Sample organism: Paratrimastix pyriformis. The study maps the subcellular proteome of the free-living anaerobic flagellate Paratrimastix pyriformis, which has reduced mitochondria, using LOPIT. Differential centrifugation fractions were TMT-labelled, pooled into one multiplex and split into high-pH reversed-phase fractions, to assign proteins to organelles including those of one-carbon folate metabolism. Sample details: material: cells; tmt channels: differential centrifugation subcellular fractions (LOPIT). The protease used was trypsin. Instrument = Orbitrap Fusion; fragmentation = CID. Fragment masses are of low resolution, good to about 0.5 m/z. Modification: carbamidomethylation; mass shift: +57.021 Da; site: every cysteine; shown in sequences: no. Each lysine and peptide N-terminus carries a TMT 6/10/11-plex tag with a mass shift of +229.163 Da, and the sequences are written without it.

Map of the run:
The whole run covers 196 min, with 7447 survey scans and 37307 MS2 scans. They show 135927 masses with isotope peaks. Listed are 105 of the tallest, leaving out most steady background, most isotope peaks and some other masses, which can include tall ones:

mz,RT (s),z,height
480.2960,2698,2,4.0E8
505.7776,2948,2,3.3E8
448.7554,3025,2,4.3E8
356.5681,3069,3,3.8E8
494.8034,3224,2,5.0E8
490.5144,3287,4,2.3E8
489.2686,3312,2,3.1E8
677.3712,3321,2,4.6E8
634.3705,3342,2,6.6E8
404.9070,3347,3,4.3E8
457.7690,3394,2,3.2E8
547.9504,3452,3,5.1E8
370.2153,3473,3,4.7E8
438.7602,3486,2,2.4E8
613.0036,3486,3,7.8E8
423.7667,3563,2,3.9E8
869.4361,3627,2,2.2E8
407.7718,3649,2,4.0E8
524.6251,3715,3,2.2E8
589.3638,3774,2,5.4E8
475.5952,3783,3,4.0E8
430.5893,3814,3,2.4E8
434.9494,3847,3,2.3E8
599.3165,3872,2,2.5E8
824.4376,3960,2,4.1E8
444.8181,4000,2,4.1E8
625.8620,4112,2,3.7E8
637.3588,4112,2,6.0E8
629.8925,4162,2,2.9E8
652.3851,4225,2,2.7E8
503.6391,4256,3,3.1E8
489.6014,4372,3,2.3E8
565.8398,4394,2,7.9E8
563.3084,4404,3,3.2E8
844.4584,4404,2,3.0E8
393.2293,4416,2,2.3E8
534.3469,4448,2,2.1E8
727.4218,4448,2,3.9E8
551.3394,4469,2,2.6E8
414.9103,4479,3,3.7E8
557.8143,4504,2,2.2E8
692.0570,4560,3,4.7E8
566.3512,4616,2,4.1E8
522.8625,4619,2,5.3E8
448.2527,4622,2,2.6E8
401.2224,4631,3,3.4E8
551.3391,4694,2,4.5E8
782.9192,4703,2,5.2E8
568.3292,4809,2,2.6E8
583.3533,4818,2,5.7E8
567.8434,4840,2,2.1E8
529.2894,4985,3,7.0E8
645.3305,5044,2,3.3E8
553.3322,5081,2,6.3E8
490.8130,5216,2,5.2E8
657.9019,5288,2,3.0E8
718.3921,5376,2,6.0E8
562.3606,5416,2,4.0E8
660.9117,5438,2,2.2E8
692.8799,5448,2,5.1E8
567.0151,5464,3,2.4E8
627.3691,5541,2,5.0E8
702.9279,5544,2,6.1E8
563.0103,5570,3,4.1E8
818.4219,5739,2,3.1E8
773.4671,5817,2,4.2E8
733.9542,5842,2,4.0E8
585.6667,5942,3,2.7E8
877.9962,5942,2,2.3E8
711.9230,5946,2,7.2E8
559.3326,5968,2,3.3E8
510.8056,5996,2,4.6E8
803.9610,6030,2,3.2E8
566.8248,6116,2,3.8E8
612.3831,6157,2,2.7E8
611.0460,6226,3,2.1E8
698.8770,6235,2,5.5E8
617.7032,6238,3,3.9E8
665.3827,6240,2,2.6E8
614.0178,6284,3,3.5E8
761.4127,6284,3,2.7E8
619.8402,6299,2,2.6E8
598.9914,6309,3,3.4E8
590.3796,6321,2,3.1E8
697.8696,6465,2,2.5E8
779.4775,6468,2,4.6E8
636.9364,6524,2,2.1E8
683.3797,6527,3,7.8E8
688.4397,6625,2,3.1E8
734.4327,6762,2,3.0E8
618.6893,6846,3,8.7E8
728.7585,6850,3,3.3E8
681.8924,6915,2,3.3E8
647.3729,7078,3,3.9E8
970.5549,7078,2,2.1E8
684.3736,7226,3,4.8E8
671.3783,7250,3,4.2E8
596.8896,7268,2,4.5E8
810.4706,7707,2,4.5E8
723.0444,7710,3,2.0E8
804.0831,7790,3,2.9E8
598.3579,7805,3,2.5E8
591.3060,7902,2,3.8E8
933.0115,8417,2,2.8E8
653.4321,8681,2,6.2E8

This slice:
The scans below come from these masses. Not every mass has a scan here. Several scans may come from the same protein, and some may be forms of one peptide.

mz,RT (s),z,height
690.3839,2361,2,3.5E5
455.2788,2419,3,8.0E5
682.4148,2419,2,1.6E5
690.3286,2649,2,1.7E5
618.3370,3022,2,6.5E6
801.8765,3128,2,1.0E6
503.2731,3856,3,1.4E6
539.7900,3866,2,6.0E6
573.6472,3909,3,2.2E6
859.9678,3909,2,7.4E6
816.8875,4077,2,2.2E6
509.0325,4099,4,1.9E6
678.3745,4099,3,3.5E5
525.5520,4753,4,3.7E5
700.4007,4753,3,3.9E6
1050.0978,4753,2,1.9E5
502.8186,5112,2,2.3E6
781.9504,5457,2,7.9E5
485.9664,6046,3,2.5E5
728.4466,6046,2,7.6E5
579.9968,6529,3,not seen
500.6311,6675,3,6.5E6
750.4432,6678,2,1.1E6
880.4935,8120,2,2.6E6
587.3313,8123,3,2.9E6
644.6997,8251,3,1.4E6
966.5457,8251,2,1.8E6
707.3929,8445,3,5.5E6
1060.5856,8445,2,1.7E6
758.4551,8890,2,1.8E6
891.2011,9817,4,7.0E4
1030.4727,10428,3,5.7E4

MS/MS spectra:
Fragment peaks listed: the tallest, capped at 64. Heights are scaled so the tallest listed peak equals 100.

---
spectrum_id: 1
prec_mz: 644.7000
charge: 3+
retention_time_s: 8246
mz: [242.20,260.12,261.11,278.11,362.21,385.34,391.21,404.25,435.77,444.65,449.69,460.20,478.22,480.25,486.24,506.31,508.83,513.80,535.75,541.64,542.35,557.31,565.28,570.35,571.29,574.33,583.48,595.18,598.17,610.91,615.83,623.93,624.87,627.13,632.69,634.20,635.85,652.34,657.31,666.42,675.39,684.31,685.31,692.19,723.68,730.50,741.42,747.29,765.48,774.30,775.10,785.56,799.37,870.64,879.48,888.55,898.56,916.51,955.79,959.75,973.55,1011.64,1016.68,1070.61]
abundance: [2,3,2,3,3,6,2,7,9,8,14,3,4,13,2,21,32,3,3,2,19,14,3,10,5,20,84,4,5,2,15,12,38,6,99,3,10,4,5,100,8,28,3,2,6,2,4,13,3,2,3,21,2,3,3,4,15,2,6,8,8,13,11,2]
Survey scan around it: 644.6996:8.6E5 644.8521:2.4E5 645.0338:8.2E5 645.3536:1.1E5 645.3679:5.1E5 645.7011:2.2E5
Shortlist:
#1 TLLPSFAGMTTPTPLR (near certain)
Source protein: Pre-mRNA-splicing factor cef-1 (PAPYR_7033, A0ABQ8UDV5)
Fragment assignments: 385.34 = y3, 508.83 = b8++, 557.31 = b3, 574.33 = b9++, 583.48 = y5, 624.87 = b10++, 666.42 = b11-H2O++ or y6-H2O, 684.31 = y6, 685.31 = y6 iso1, 741.42 = b5, 785.56 = y7, 888.55 = b6, 898.56 = y8-H2O, 916.51 = y8, 959.75 = b7, 973.55 = y9, 1016.68 = b8

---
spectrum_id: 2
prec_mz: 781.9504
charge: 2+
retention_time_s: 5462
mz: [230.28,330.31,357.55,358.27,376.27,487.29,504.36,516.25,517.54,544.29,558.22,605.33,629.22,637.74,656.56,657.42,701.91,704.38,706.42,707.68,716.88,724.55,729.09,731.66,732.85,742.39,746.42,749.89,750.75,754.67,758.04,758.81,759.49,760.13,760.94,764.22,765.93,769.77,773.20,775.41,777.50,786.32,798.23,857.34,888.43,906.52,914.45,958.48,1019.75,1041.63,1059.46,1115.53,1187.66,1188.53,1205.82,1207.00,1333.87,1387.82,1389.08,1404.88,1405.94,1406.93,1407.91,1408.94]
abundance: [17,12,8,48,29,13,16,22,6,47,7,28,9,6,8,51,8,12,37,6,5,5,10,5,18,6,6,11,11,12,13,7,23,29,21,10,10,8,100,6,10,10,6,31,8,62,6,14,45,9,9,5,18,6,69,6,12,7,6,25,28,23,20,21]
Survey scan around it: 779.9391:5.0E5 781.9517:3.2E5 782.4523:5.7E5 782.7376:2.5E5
Shortlist:
#1 QWLEATTQK (near certain)
Source protein: Uncharacterized protein (PAPYR_5843, A0ABQ8ULS7)
Fragment assignments: 330.31 = a1, 358.27 = b1, 376.27 = y1, 487.29 = y2-NH3, 504.36 = y2, 516.25 = a2, 544.29 = b2, 605.33 = y3, 657.42 = b3, 706.42 = y4, 759.49 = y5-H2O, 773.20 = precursor-H2O++, 777.50 = y5, 786.32 = b4, 857.34 = b5, 888.43 = y6-H2O, 906.52 = y6, 958.48 = b6, 1019.75 = y7, 1041.63 = b7-H2O, 1059.46 = b7, 1187.66 = b8, 1188.53 = b8 iso1, 1205.82 = y8, 1207.00 = y8 iso1

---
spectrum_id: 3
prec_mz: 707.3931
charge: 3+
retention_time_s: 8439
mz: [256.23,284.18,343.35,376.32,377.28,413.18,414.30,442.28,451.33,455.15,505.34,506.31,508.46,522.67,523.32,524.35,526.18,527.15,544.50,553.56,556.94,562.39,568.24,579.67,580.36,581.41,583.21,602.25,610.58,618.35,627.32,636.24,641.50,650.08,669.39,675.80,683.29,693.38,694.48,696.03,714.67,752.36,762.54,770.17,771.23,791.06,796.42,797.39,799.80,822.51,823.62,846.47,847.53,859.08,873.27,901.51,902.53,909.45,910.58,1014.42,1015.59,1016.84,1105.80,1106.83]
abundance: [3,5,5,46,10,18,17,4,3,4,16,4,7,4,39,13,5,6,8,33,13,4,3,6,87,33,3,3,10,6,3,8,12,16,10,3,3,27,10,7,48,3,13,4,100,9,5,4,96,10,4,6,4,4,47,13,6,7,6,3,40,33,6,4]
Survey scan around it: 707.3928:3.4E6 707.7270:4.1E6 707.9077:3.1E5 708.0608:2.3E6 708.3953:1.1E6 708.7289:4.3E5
Shortlist:
#1 IAPSATMNPWELGFK (near certain)
Source protein: ornithine decarboxylase (PAPYR_3205, A0ABQ8UN30)
Fragment assignments: 343.35 = b1, 376.32 = y1, 377.28 = y1 iso1, 442.28 = b7-H2O++, 451.33 = b7++, 505.34 = y2-H2O, 508.46 = b8++, 523.32 = y2, 524.35 = y2 iso1, 544.50 = y7-H2O++, 553.56 = y7++, 556.94 = b9++, 562.39 = y3-H2O, 580.36 = y3, 581.41 = y3 iso1, 610.58 = y8++, 650.08 = b10++, 669.39 = b5, 675.80 = y9++, 693.38 = y4, 694.48 = y4 iso1, 714.67 = b11++, 771.23 = b12++, 799.80 = b13++, 822.51 = y5, 823.62 = y5 iso1, 873.27 = b14++, 901.51 = b7, 902.53 = b7 iso1, 1015.59 = b8

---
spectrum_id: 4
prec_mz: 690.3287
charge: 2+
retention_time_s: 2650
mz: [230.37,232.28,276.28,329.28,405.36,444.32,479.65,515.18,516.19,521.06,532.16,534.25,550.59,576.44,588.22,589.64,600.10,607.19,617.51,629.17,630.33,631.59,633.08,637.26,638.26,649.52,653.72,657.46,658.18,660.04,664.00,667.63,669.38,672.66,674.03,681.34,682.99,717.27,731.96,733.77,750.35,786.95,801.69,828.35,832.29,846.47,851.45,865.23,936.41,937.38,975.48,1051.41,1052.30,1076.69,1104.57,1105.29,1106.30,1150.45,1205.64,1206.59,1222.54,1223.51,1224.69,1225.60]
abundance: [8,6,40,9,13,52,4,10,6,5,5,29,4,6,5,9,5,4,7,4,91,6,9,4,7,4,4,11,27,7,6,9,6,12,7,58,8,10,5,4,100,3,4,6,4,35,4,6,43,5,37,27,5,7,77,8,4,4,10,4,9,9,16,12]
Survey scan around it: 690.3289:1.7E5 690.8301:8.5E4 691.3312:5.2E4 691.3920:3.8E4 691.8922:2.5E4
Shortlist:
#1 VDADSEEETR (near certain)
Source protein: Pre-mRNA-processing factor 39 (PAPYR_997, A0ABQ8UTA6)
Fragment assignments: 276.28 = y2, 329.28 = b1, 405.36 = y3, 444.32 = b2, 515.18 = b3, 534.25 = y4, 630.33 = b4, 681.34 = precursor-H2O++, 717.27 = b5, 750.35 = y6, 828.35 = b6-H2O, 846.47 = b6, 936.41 = y8, 937.38 = y8 iso1, 975.48 = b7, 1051.41 = y9, 1052.30 = y9 iso1, 1104.57 = b8, 1205.64 = b9, 1206.59 = b9 iso1

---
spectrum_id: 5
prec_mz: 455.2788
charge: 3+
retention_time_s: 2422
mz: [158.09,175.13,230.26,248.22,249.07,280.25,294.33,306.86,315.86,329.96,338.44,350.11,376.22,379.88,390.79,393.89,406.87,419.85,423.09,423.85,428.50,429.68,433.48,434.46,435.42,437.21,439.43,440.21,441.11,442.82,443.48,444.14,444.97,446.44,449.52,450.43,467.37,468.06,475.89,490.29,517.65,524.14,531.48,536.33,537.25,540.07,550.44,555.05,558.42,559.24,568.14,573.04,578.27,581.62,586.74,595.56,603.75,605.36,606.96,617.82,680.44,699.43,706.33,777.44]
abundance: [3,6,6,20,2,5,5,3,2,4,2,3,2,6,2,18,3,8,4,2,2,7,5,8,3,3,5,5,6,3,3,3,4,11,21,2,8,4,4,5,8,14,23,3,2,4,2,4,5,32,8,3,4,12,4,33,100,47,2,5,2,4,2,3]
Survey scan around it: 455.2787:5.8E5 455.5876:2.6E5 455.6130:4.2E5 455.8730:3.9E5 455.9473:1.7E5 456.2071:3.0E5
Shortlist:
#1 KAQFQQR (very likely)
Source protein: PPM-type phosphatase domain-containing protein (PAPYR_430, A0ABQ8UVP2)
Fragment assignments: 175.13 = y1, 393.89 = b3++, 449.52 = precursor-H2O+++, 467.37 = b4++, 531.48 = b5++, 559.24 = a1, 578.27 = y4, 595.56 = b6++, 706.33 = y5, 777.44 = y6

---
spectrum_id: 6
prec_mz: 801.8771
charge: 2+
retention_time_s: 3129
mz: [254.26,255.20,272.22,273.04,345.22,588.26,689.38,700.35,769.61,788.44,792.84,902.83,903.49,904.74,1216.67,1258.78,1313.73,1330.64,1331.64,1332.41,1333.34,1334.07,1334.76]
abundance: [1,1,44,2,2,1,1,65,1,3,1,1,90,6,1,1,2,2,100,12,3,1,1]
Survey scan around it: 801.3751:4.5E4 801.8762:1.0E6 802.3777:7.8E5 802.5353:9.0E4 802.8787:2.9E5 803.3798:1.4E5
Shortlist:
#1 DNETVDPSEDPR (near certain)
Source protein: Pre-mRNA-splicing factor cef-1 (PAPYR_7033, A0ABQ8UDV5)
Fragment assignments: 254.26 = y2-H2O, 272.22 = y2, 345.22 = b1, 689.38 = b4, 700.35 = y6, 788.44 = b5, 903.49 = b6, 1216.67 = b9, 1331.64 = b10

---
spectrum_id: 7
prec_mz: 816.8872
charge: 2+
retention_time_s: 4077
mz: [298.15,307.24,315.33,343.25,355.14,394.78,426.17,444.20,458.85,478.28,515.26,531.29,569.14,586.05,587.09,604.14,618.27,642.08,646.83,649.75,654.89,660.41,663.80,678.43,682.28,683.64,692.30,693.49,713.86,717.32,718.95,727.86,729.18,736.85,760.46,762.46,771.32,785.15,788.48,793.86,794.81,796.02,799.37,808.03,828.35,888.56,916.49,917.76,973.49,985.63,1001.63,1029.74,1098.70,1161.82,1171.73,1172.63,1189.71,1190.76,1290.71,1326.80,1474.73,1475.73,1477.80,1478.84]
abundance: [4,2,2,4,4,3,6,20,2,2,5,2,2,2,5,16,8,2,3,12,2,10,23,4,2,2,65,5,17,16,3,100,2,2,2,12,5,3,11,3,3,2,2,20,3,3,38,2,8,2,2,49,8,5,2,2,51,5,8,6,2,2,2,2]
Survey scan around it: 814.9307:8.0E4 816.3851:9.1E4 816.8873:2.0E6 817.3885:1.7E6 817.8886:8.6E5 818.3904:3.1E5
Shortlist: unidentified

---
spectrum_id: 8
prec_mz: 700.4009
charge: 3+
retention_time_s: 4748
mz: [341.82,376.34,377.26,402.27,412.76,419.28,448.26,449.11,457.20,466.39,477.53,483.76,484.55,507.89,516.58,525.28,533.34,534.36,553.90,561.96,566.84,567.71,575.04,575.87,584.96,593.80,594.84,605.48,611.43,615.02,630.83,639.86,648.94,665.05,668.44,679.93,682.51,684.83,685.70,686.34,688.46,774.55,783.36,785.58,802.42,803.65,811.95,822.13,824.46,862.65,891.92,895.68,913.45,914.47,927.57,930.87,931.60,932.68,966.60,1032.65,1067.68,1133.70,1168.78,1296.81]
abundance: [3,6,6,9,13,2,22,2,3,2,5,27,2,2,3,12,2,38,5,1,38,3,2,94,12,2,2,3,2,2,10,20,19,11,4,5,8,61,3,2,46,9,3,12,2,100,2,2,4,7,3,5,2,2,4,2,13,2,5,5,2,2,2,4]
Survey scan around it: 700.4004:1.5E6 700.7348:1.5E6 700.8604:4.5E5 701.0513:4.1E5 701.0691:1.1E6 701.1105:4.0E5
Shortlist:
#1 APAAAAAAAATTQPTAGTK (near certain)
Source protein: Pre-mRNA-processing factor 39 (PAPYR_997, A0ABQ8UTA6)
Fragment assignments: 376.34 = y1, 402.27 = y6++, 412.76 = b8++, 448.26 = b9++, 466.39 = y7++, 477.53 = y2, 483.76 = b10++, 525.28 = b11-H2O++, 534.36 = y3, 566.84 = y9++, 575.87 = b12-H2O++, 584.96 = b12++, 605.48 = y4, 611.43 = b5, 639.86 = b13-H2O++, 648.94 = b13++, 665.05 = y12-H2O++, 682.51 = b6, 688.46 = b14-H2O++ or y5-H2O, 774.55 = b16-H2O++, 785.58 = y6-H2O, 803.65 = y6, 811.95 = b17++, 824.46 = b8, 862.65 = b18++, 895.68 = b9, 931.60 = y7, 932.68 = y7 iso1, 966.60 = b10, 1032.65 = y8, 1067.68 = b11, 1133.70 = y9, 1168.78 = b12, 1296.81 = b13

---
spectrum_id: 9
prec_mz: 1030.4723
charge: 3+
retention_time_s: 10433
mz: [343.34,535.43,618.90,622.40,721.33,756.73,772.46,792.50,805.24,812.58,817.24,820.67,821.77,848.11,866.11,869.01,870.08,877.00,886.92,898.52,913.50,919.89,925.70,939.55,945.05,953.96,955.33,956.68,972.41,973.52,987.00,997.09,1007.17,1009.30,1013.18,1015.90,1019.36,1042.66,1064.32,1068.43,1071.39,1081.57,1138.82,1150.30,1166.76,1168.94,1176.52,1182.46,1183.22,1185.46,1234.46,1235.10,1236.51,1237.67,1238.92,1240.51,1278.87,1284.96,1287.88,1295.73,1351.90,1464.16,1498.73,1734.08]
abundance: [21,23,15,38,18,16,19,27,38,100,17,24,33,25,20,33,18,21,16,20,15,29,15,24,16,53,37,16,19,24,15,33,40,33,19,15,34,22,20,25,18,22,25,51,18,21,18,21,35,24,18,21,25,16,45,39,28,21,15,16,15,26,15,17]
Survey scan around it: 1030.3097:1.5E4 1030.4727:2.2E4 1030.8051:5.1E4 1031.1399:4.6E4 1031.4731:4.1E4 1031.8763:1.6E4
Shortlist:
#1 QSTCVFNGIDFGDYWDYAVSSLCR (very likely)
Source protein: ThiF family protein (PAPYR_6469, A0ABQ8UKV1)
Fragment assignments: 622.40 = y5, 721.33 = y6, 792.50 = y7, 805.24 = b5, 955.33 = y8, 1068.43 = b16++, 1185.46 = b18++, 1234.46 = b19++, 1236.51 = b9, 1237.67 = b9 iso1, 1498.73 = b11

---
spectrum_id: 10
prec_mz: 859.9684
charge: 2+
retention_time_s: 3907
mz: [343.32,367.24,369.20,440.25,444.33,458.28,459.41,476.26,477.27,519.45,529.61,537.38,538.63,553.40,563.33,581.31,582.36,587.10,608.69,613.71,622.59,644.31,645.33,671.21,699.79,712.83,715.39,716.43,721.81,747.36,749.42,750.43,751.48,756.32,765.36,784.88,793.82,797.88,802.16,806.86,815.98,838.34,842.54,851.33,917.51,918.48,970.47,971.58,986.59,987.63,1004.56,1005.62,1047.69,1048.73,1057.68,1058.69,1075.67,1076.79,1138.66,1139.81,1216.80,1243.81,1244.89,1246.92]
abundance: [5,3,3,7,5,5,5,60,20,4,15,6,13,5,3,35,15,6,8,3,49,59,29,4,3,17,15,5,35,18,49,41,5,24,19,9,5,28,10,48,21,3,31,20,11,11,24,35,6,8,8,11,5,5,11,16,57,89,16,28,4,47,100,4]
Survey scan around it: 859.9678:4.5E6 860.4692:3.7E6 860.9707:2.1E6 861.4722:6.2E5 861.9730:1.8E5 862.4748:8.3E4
Shortlist:
#1 ITHPAPASAPAPTSTA (near certain)
Source protein: Translation initiation factor 3 subunit M (PAPYR_6100, A0ABQ8UG81)
Fragment assignments: 343.32 = b1, 444.33 = b2, 458.28 = y5-H2O, 476.26 = y5, 477.27 = y5 iso1, 553.40 = a3, 563.33 = b3-H2O, 581.31 = b3, 582.36 = b3 iso1, 622.59 = b11++, 644.31 = y7, 645.33 = y7 iso1, 715.39 = y8, 716.43 = y8 iso1, 749.42 = b5, 917.51 = b7, 970.47 = y11, 986.59 = b8-H2O, 1004.56 = b8, 1047.69 = a9, 1057.68 = b9-H2O, 1075.67 = b9, 1138.66 = y13, 1243.81 = b11

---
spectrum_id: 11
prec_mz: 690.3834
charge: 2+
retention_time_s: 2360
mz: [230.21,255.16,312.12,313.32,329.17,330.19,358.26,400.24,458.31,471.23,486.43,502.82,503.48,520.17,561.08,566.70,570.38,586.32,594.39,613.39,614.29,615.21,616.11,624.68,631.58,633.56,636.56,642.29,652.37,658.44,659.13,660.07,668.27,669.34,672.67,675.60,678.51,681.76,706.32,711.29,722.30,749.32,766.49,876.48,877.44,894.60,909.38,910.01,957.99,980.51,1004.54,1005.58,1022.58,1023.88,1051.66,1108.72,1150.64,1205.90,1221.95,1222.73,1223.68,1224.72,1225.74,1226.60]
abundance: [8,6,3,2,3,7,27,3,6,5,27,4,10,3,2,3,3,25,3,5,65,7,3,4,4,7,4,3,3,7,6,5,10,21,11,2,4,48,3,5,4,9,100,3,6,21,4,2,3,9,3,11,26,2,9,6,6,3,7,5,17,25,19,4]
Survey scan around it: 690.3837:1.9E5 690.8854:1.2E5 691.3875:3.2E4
Shortlist:
#1 QQQPPTAAGPR (near certain)
Source protein: Pre-mRNA-processing factor 39 (PAPYR_997, A0ABQ8UTA6)
Fragment assignments: 255.16 = y2-NH3, 312.12 = y3-NH3, 329.17 = y3, 330.19 = a1, 358.26 = b1, 400.24 = y4, 458.31 = a2, 471.23 = y5, 486.43 = b2, 586.32 = a3, 614.29 = b3, 615.21 = b3 iso1, 652.37 = y7-NH3, 669.34 = y7, 681.76 = precursor-H2O++, 711.29 = b4, 749.32 = y8-NH3, 766.49 = y8, 876.48 = y9-H2O, 877.44 = y9-NH3, 894.60 = y9, 980.51 = b7, 1004.54 = y10-H2O, 1005.58 = y10-NH3, 1022.58 = y10, 1051.66 = b8, 1108.72 = b9

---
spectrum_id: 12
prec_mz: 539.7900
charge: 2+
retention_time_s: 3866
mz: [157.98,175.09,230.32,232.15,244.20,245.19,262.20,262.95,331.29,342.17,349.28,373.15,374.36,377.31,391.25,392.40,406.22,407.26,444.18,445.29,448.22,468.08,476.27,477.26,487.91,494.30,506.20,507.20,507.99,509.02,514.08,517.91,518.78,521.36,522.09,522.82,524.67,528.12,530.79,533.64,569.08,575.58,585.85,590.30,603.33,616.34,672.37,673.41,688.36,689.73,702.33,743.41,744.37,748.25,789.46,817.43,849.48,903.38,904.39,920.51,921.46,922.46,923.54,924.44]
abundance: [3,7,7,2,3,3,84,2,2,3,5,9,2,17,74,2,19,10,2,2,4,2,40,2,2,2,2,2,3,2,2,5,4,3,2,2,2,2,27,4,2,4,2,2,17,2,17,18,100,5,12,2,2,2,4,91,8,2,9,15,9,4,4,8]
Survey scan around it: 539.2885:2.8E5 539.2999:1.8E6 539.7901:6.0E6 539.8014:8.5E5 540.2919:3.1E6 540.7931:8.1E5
Shortlist:
#1 FVPDESR (very likely)
Source protein: PPM-type phosphatase domain-containing protein (PAPYR_430, A0ABQ8UVP2)
Fragment assignments: 175.09 = y1, 244.20 = y2-H2O, 262.20 = y2, 349.28 = a1, 373.15 = y3-H2O, 377.31 = b1, 391.25 = y3, 392.40 = y3 iso1, 448.22 = a2, 476.27 = b2, 477.26 = b2 iso1, 506.20 = y4, 530.79 = precursor-H2O++, 603.33 = y5, 688.36 = b4, 702.33 = y6, 789.46 = a5, 817.43 = b5, 904.39 = b6

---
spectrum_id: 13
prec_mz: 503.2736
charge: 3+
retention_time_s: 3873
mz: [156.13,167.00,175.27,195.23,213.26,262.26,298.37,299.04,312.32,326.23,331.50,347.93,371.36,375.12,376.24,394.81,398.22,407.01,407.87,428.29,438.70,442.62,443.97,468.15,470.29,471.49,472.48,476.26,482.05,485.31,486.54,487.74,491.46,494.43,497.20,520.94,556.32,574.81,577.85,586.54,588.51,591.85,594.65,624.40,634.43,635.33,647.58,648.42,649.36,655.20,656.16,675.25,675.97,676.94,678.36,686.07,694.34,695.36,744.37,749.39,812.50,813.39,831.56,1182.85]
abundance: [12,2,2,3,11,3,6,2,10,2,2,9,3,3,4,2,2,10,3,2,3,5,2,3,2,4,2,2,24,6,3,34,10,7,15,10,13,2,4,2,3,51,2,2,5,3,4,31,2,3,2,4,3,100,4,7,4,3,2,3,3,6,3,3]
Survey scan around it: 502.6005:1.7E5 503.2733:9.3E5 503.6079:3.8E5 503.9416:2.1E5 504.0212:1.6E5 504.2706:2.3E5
Shortlist:
#1 ERPEAVEAALGH (near certain)
Source protein: PPM-type phosphatase domain-containing protein (PAPYR_430, A0ABQ8UVP2)
Fragment assignments: 156.13 = y1, 213.26 = y2, 326.23 = y3, 371.36 = b4++, 407.01 = b5++, 468.15 = y5, 497.20 = y10++ or b2-H2O, 520.94 = b7++, 556.32 = b8++, 591.85 = b9++, 648.42 = b10++, 676.94 = b11++, 678.36 = y7-H2O, 812.50 = b5

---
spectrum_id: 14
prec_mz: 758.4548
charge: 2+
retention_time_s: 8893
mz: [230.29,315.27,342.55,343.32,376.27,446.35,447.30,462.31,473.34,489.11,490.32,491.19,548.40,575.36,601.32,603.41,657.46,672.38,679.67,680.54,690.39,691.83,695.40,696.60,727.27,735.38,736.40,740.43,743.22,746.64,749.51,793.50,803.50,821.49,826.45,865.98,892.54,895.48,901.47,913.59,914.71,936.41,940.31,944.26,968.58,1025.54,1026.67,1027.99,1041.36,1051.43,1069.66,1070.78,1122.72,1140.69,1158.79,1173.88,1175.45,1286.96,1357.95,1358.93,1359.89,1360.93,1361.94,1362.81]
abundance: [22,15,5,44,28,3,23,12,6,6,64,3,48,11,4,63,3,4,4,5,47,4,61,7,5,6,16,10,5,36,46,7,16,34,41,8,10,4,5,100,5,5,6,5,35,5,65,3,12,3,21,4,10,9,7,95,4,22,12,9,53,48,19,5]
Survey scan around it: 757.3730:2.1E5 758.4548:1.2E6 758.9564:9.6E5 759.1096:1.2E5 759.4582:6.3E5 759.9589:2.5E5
Shortlist:
#1 LFLSMFTAK (near certain)
Source protein: Pre-mRNA-processing factor 39 (PAPYR_997, A0ABQ8UTA6)
Fragment assignments: 315.27 = a1, 343.32 = b1, 376.27 = y1, 447.30 = y2, 462.31 = a2, 473.34 = b2-NH3, 490.32 = b2, 491.19 = b2 iso1, 548.40 = y3, 575.36 = a3, 603.41 = b3, 672.38 = b4-H2O, 690.39 = b4, 695.40 = y4, 749.51 = precursor-H2O++, 793.50 = a5, 803.50 = b5-H2O, 821.49 = b5, 826.45 = y5, 895.48 = y6-H2O, 913.59 = y6, 914.71 = y6 iso1, 968.58 = b6, 1026.67 = y7, 1069.66 = b7, 1070.78 = b7 iso1, 1122.72 = b8-H2O, 1140.69 = b8

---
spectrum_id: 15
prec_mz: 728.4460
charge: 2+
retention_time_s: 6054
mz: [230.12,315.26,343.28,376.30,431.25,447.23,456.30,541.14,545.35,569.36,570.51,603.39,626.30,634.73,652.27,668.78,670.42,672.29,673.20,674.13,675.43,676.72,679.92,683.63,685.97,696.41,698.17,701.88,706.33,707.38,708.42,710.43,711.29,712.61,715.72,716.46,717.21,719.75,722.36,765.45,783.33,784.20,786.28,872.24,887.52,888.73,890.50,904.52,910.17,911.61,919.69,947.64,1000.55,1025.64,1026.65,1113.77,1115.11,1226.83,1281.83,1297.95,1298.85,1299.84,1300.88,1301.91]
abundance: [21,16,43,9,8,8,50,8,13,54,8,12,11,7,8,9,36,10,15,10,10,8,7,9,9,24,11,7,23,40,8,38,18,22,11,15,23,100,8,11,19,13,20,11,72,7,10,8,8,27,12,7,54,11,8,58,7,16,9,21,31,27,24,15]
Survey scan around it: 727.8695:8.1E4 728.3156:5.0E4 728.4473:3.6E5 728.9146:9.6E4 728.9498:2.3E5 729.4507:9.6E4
Shortlist:
#1 LLITLQNQQR (near certain)
Source protein: Uncharacterized protein (PAPYR_5843, A0ABQ8ULS7)
Fragment assignments: 315.26 = a1, 343.28 = b1, 431.25 = y3, 456.30 = b2, 545.35 = y4, 569.36 = b3, 570.51 = b3 iso1, 670.42 = b4, 673.20 = y5, 719.75 = precursor-H2O++, 765.45 = b5-H2O, 786.28 = y6, 887.52 = y7, 911.61 = b6, 1000.55 = y8, 1025.64 = b7, 1026.65 = b7 iso1, 1113.77 = y9, 1281.83 = b9

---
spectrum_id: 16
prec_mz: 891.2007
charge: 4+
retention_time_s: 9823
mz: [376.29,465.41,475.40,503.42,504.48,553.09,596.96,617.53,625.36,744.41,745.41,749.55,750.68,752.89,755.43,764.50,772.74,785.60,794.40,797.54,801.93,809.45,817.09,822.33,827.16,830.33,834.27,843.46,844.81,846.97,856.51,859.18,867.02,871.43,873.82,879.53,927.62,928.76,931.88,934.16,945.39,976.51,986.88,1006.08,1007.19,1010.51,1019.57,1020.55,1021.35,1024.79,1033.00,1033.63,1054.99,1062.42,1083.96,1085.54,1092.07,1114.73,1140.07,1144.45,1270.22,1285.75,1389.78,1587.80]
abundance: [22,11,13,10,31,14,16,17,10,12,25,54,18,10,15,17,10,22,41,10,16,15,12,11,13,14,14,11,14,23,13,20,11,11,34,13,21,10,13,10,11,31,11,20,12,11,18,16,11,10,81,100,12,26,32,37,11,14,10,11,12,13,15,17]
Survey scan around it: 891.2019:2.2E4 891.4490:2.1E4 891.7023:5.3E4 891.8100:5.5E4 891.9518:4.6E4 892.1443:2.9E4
Shortlist:
#1 AAPAGFYDTSGETPITNDQEFLN[Deamidated]QFLQK (long shot)
#2 AAPAGFYDTSGETPITNDQEFLNQ[Deamidated]FLQK (long shot)
#3 AAPAGFYDTSGETPITNDQ[Deamidated]EFLNQFLQK (long shot)
#4 AAPAGFYDTSGETPITN[Deamidated]DQEFLNQFLQK (long shot)
These differ only in where the modification sits.
Source protein: Pre-mRNA-splicing factor cef-1 (PAPYR_7033, A0ABQ8UDV5)
Fragment assignments (first sequence): 376.29 = y1, 504.48 = y2, 617.53 = y3, 744.41 = b6, 749.55 = b13++, 764.50 = y4, 879.53 = a7, 1010.51 = b18-H2O++, 1019.57 = b18++, 1033.00 = y15++, 1083.96 = y16++ or b19++

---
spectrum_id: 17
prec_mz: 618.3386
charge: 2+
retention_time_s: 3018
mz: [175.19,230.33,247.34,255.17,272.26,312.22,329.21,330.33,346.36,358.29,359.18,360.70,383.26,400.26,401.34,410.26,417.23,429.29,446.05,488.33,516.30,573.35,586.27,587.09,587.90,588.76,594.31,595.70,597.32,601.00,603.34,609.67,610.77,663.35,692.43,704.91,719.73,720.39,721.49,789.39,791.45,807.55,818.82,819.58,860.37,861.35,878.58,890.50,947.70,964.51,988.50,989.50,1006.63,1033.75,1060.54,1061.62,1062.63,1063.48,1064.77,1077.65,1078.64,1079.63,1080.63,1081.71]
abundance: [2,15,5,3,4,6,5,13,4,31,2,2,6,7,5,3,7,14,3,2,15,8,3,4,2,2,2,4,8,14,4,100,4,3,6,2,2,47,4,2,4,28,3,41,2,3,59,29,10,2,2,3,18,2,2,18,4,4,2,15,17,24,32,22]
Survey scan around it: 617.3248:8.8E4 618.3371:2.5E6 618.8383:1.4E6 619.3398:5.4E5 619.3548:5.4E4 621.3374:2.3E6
Shortlist:
#1 QASGFVAGNR (near certain)
Source protein: PPM-type phosphatase domain-containing protein (PAPYR_430, A0ABQ8UVP2)
Fragment assignments: 175.19 = y1, 329.21 = y3-NH3, 330.33 = a1, 358.29 = b1, 359.18 = b1 iso1, 400.26 = y4-NH3, 417.23 = y4, 429.29 = b2, 488.33 = a3, 516.30 = b3 or y5, 573.35 = b4, 609.67 = precursor-H2O++, 663.35 = y6, 692.43 = a5, 720.39 = y7, 721.49 = y7 iso1, 789.39 = y8-H2O, 791.45 = a6, 807.55 = y8, 819.58 = b6, 861.35 = y9-NH3, 878.58 = y9, 890.50 = b7, 947.70 = b8, 1061.62 = b9, 1062.63 = b9 iso1

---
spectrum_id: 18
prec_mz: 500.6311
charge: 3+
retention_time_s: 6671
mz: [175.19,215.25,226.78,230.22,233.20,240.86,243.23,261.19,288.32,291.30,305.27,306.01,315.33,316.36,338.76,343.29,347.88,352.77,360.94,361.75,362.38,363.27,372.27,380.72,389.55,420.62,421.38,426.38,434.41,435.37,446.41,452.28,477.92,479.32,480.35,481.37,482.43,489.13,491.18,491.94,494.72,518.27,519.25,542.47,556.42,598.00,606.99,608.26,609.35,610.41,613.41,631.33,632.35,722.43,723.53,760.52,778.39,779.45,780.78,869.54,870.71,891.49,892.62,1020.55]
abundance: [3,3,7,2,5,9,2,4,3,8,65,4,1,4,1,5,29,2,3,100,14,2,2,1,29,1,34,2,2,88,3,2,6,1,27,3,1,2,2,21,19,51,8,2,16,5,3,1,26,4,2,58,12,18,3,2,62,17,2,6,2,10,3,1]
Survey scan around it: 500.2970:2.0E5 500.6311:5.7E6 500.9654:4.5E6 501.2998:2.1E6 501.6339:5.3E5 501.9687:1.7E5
Shortlist:
#1 LHELFLETLR (near certain)
Source protein: PPM-type phosphatase domain-containing protein (PAPYR_430, A0ABQ8UVP2)
Fragment assignments: 175.19 = y1, 240.86 = b2++, 288.32 = y2, 305.27 = b3++, 316.36 = y5++, 343.29 = b1, 361.75 = b4++, 389.55 = y6++, 435.37 = b5++, 446.41 = y7++, 480.35 = b2, 481.37 = b2 iso1, 491.94 = b6++, 494.72 = precursor-H2O+++, 518.27 = y4, 519.25 = y4 iso1, 556.42 = b7++, 598.00 = b8-H2O++, 606.99 = b8++, 609.35 = b3, 610.41 = b3 iso1, 631.33 = y5, 632.35 = y5 iso1, 722.43 = b4, 723.53 = b4 iso1, 760.52 = y6-H2O, 778.39 = y6, 779.45 = y6 iso1, 869.54 = b5, 870.71 = b5 iso1, 891.49 = y7, 892.62 = y7 iso1, 1020.55 = y8

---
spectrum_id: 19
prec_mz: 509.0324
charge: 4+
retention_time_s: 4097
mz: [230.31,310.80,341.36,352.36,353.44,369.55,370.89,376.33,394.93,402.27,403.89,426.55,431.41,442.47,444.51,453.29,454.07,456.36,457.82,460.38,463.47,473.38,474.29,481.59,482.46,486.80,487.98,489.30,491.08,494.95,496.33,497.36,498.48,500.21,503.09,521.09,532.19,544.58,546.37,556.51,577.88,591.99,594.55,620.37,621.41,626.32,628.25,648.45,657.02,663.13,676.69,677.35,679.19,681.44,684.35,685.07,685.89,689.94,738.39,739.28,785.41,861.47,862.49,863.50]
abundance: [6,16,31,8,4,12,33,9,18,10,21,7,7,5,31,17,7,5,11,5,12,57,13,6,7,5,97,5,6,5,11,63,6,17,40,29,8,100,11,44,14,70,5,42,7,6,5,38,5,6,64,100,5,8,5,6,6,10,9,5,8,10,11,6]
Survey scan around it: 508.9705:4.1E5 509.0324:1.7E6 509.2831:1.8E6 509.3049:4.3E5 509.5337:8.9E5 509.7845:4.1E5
Relative to scan 13, this peptide measures about 525.30 Da heavier. Shared peaks include scan 13's b8++, b9++, b10++ and b11++. Moved by the same mass: that scan's y1 to 681.44 (y6 here), y2 to 738.39 (y7 here).
Shortlist:
#1 ERPEAVEAALGHAAVQR (near certain)
Source protein: PPM-type phosphatase domain-containing protein (PAPYR_430, A0ABQ8UVP2)
Fragment assignments: 341.36 = y6++, 402.27 = y3, 473.38 = y4, 474.29 = y4 iso1, 521.09 = b7++ or b13+++, 544.58 = y5 or b14+++, 556.51 = b8++, 577.88 = b15+++, 591.99 = b9++, 620.37 = b16+++, 648.45 = b10++, 677.35 = b11++, 681.44 = y6, 738.39 = y7, 739.28 = y7 iso1

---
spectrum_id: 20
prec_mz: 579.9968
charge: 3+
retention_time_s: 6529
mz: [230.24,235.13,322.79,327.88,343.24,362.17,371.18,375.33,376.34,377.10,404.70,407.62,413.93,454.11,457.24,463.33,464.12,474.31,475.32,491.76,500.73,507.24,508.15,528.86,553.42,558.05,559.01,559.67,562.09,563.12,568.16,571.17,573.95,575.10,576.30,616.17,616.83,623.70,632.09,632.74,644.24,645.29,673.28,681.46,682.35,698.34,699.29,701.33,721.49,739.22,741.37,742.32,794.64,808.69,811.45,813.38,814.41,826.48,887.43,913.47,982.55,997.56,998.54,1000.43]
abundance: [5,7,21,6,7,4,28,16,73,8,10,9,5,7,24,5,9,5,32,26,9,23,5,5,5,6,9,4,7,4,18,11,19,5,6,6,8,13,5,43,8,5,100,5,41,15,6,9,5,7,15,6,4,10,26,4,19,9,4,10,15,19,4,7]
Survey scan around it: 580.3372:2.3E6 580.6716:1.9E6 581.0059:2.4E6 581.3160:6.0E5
Shortlist:
#1 IPLEEWPHMK (very likely)
Source protein: Adhesive plaque matrix protein (PAPYR_3585, A0ABQ8ULY4)
Fragment assignments: 322.79 = y3++, 343.24 = b1, 371.18 = y4++, 376.34 = y1, 464.12 = y5++, 507.24 = y2, 508.15 = y2 iso1, 528.86 = y6++, 553.42 = b3, 573.95 = precursor-H2O+++, 644.24 = y3, 673.28 = b9-H2O++ or b9-NH3++, 682.35 = b4, 698.34 = y9++, 741.37 = y4, 742.32 = y4 iso1, 811.45 = b5, 997.56 = b6, 998.54 = b6 iso1

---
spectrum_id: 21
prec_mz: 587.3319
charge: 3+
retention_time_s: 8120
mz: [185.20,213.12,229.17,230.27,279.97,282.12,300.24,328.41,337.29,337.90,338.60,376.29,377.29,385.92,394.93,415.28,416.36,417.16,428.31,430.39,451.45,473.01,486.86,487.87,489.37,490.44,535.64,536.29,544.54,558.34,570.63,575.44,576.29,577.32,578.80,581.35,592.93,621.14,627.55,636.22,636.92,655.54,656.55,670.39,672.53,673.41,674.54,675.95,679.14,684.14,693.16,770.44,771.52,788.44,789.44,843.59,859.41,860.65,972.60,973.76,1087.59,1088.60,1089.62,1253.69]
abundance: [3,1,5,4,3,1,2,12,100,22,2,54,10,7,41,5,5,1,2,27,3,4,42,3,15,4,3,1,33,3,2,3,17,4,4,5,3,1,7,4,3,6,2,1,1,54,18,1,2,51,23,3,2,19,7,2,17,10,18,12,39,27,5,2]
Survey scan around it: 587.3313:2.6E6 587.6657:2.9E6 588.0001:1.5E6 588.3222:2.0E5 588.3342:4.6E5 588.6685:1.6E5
Shortlist:
#1 WQEWLDPSIK (near certain)
Source protein: Pre-mRNA-splicing factor cef-1 (PAPYR_7033, A0ABQ8UDV5)
Fragment assignments: 328.41 = y4-H2O++ or b3-H2O++, 337.29 = y4++ or b3++, 376.29 = y1, 377.29 = y1 iso1, 385.92 = y5-H2O++, 394.93 = y5++, 416.36 = b1, 417.16 = b1 iso1, 430.39 = b4++, 451.45 = y6++, 486.86 = b5++, 489.37 = y2, 490.44 = y2 iso1, 544.54 = y7++ or b6++, 558.34 = y3-H2O, 576.29 = y3, 577.32 = y3 iso1, 581.35 = precursor-H2O+++, 592.93 = b7++, 673.41 = y4 or b3, 684.14 = b9-H2O++, 693.16 = b9++, 770.44 = y5-H2O, 771.52 = y5-H2O iso1, 788.44 = y5, 789.44 = y5 iso1, 859.41 = b4, 972.60 = b5, 973.76 = b5 iso1, 1087.59 = b6 or y7

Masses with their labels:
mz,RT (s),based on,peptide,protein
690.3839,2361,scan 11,QQQPPTAAGPR,Pre-mRNA-processing factor 39 (A0ABQ8UTA6)
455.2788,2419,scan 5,KAQFQQR,PPM-type phosphatase domain-containing protein (A0ABQ8UVP2)
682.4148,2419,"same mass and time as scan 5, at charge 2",KAQFQQR,PPM-type phosphatase domain-containing protein (A0ABQ8UVP2)
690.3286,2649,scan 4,VDADSEEETR,Pre-mRNA-processing factor 39 (A0ABQ8UTA6)
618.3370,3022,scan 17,QASGFVAGNR,PPM-type phosphatase domain-containing protein (A0ABQ8UVP2)
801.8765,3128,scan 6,DNETVDPSEDPR,Pre-mRNA-splicing factor cef-1 (A0ABQ8UDV5)
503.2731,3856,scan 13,ERPEAVEAALGH,PPM-type phosphatase domain-containing protein (A0ABQ8UVP2)
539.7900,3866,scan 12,FVPDESR,PPM-type phosphatase domain-containing protein (A0ABQ8UVP2)
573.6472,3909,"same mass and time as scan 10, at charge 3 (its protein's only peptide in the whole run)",ITHPAPASAPAPTSTA,Translation initiation factor 3 subunit M (A0ABQ8UG81) (rests on one peptide)
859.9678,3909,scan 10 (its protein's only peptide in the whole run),ITHPAPASAPAPTSTA,Translation initiation factor 3 subunit M (A0ABQ8UG81) (rests on one peptide)
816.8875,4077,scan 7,unlabelled,-
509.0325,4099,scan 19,ERPEAVEAALGHAAVQR,PPM-type phosphatase domain-containing protein (A0ABQ8UVP2)
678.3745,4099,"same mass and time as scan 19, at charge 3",ERPEAVEAALGHAAVQR,PPM-type phosphatase domain-containing protein (A0ABQ8UVP2)
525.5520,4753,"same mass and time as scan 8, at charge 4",APAAAAAAAATTQPTAGTK,Pre-mRNA-processing factor 39 (A0ABQ8UTA6)
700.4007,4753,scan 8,APAAAAAAAATTQPTAGTK,Pre-mRNA-processing factor 39 (A0ABQ8UTA6)
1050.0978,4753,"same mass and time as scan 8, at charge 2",APAAAAAAAATTQPTAGTK,Pre-mRNA-processing factor 39 (A0ABQ8UTA6)
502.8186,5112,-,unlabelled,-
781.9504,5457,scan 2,QWLEATTQK,Uncharacterized protein (A0ABQ8ULS7)
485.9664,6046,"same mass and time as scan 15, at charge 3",LLITLQNQQR,Uncharacterized protein (A0ABQ8ULS7)
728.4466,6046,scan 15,LLITLQNQQR,Uncharacterized protein (A0ABQ8ULS7)
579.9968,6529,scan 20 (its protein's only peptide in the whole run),IPLEEWPHMK,Adhesive plaque matrix protein (A0ABQ8ULY4) (rests on one peptide)
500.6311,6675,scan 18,LHELFLETLR,PPM-type phosphatase domain-containing protein (A0ABQ8UVP2)
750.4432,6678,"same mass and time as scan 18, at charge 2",LHELFLETLR,PPM-type phosphatase domain-containing protein (A0ABQ8UVP2)
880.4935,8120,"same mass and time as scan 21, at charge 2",WQEWLDPSIK,Pre-mRNA-splicing factor cef-1 (A0ABQ8UDV5)
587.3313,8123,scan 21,WQEWLDPSIK,Pre-mRNA-splicing factor cef-1 (A0ABQ8UDV5)
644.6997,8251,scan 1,TLLPSFAGMTTPTPLR,Pre-mRNA-splicing factor cef-1 (A0ABQ8UDV5)
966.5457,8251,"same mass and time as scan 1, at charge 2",TLLPSFAGMTTPTPLR,Pre-mRNA-splicing factor cef-1 (A0ABQ8UDV5)
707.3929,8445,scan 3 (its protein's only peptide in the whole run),IAPSATMNPWELGFK,ornithine decarboxylase (A0ABQ8UN30) (rests on one peptide)
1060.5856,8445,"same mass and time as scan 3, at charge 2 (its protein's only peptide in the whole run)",IAPSATMNPWELGFK,ornithine decarboxylase (A0ABQ8UN30) (rests on one peptide)
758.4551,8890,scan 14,LFLSMFTAK,Pre-mRNA-processing factor 39 (A0ABQ8UTA6)
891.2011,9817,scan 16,AAPAGFYDTSGETPITNDQEFLN[Deamidated]QFLQK (site uncertain),Pre-mRNA-splicing factor cef-1 (A0ABQ8UDV5)
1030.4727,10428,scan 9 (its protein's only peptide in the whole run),QSTCVFNGIDFGDYWDYAVSSLCR,ThiF family protein (A0ABQ8UKV1) (rests on one peptide)

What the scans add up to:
- Scans 1, 6, 16 and 21: 4 peptides of Pre-mRNA-splicing factor cef-1 (PAPYR_7033, A0ABQ8UDV5). These scans cover residues 27-36, 88-99, 197-224 and 313-328 of its 771 residues.
- Scans 2 and 15: 2 peptides of Uncharacterized protein (PAPYR_5843, A0ABQ8ULS7). These scans cover residues 188-206 of its 1007 residues.
- Scans 4, 8, 11 and 14: 4 peptides of Pre-mRNA-processing factor 39 (PAPYR_997, A0ABQ8UTA6). These scans cover residues 145-155, 200-209, 295-303 and 493-511 of its 588 residues.
- Scans 5, 12, 13, 17, 18 and 19: 6 peptides of PPM-type phosphatase domain-containing protein (PAPYR_430, A0ABQ8UVP2). These scans cover residues 77-83, 205-211, 368-384, 574-583 and 673-682 of its 774 residues.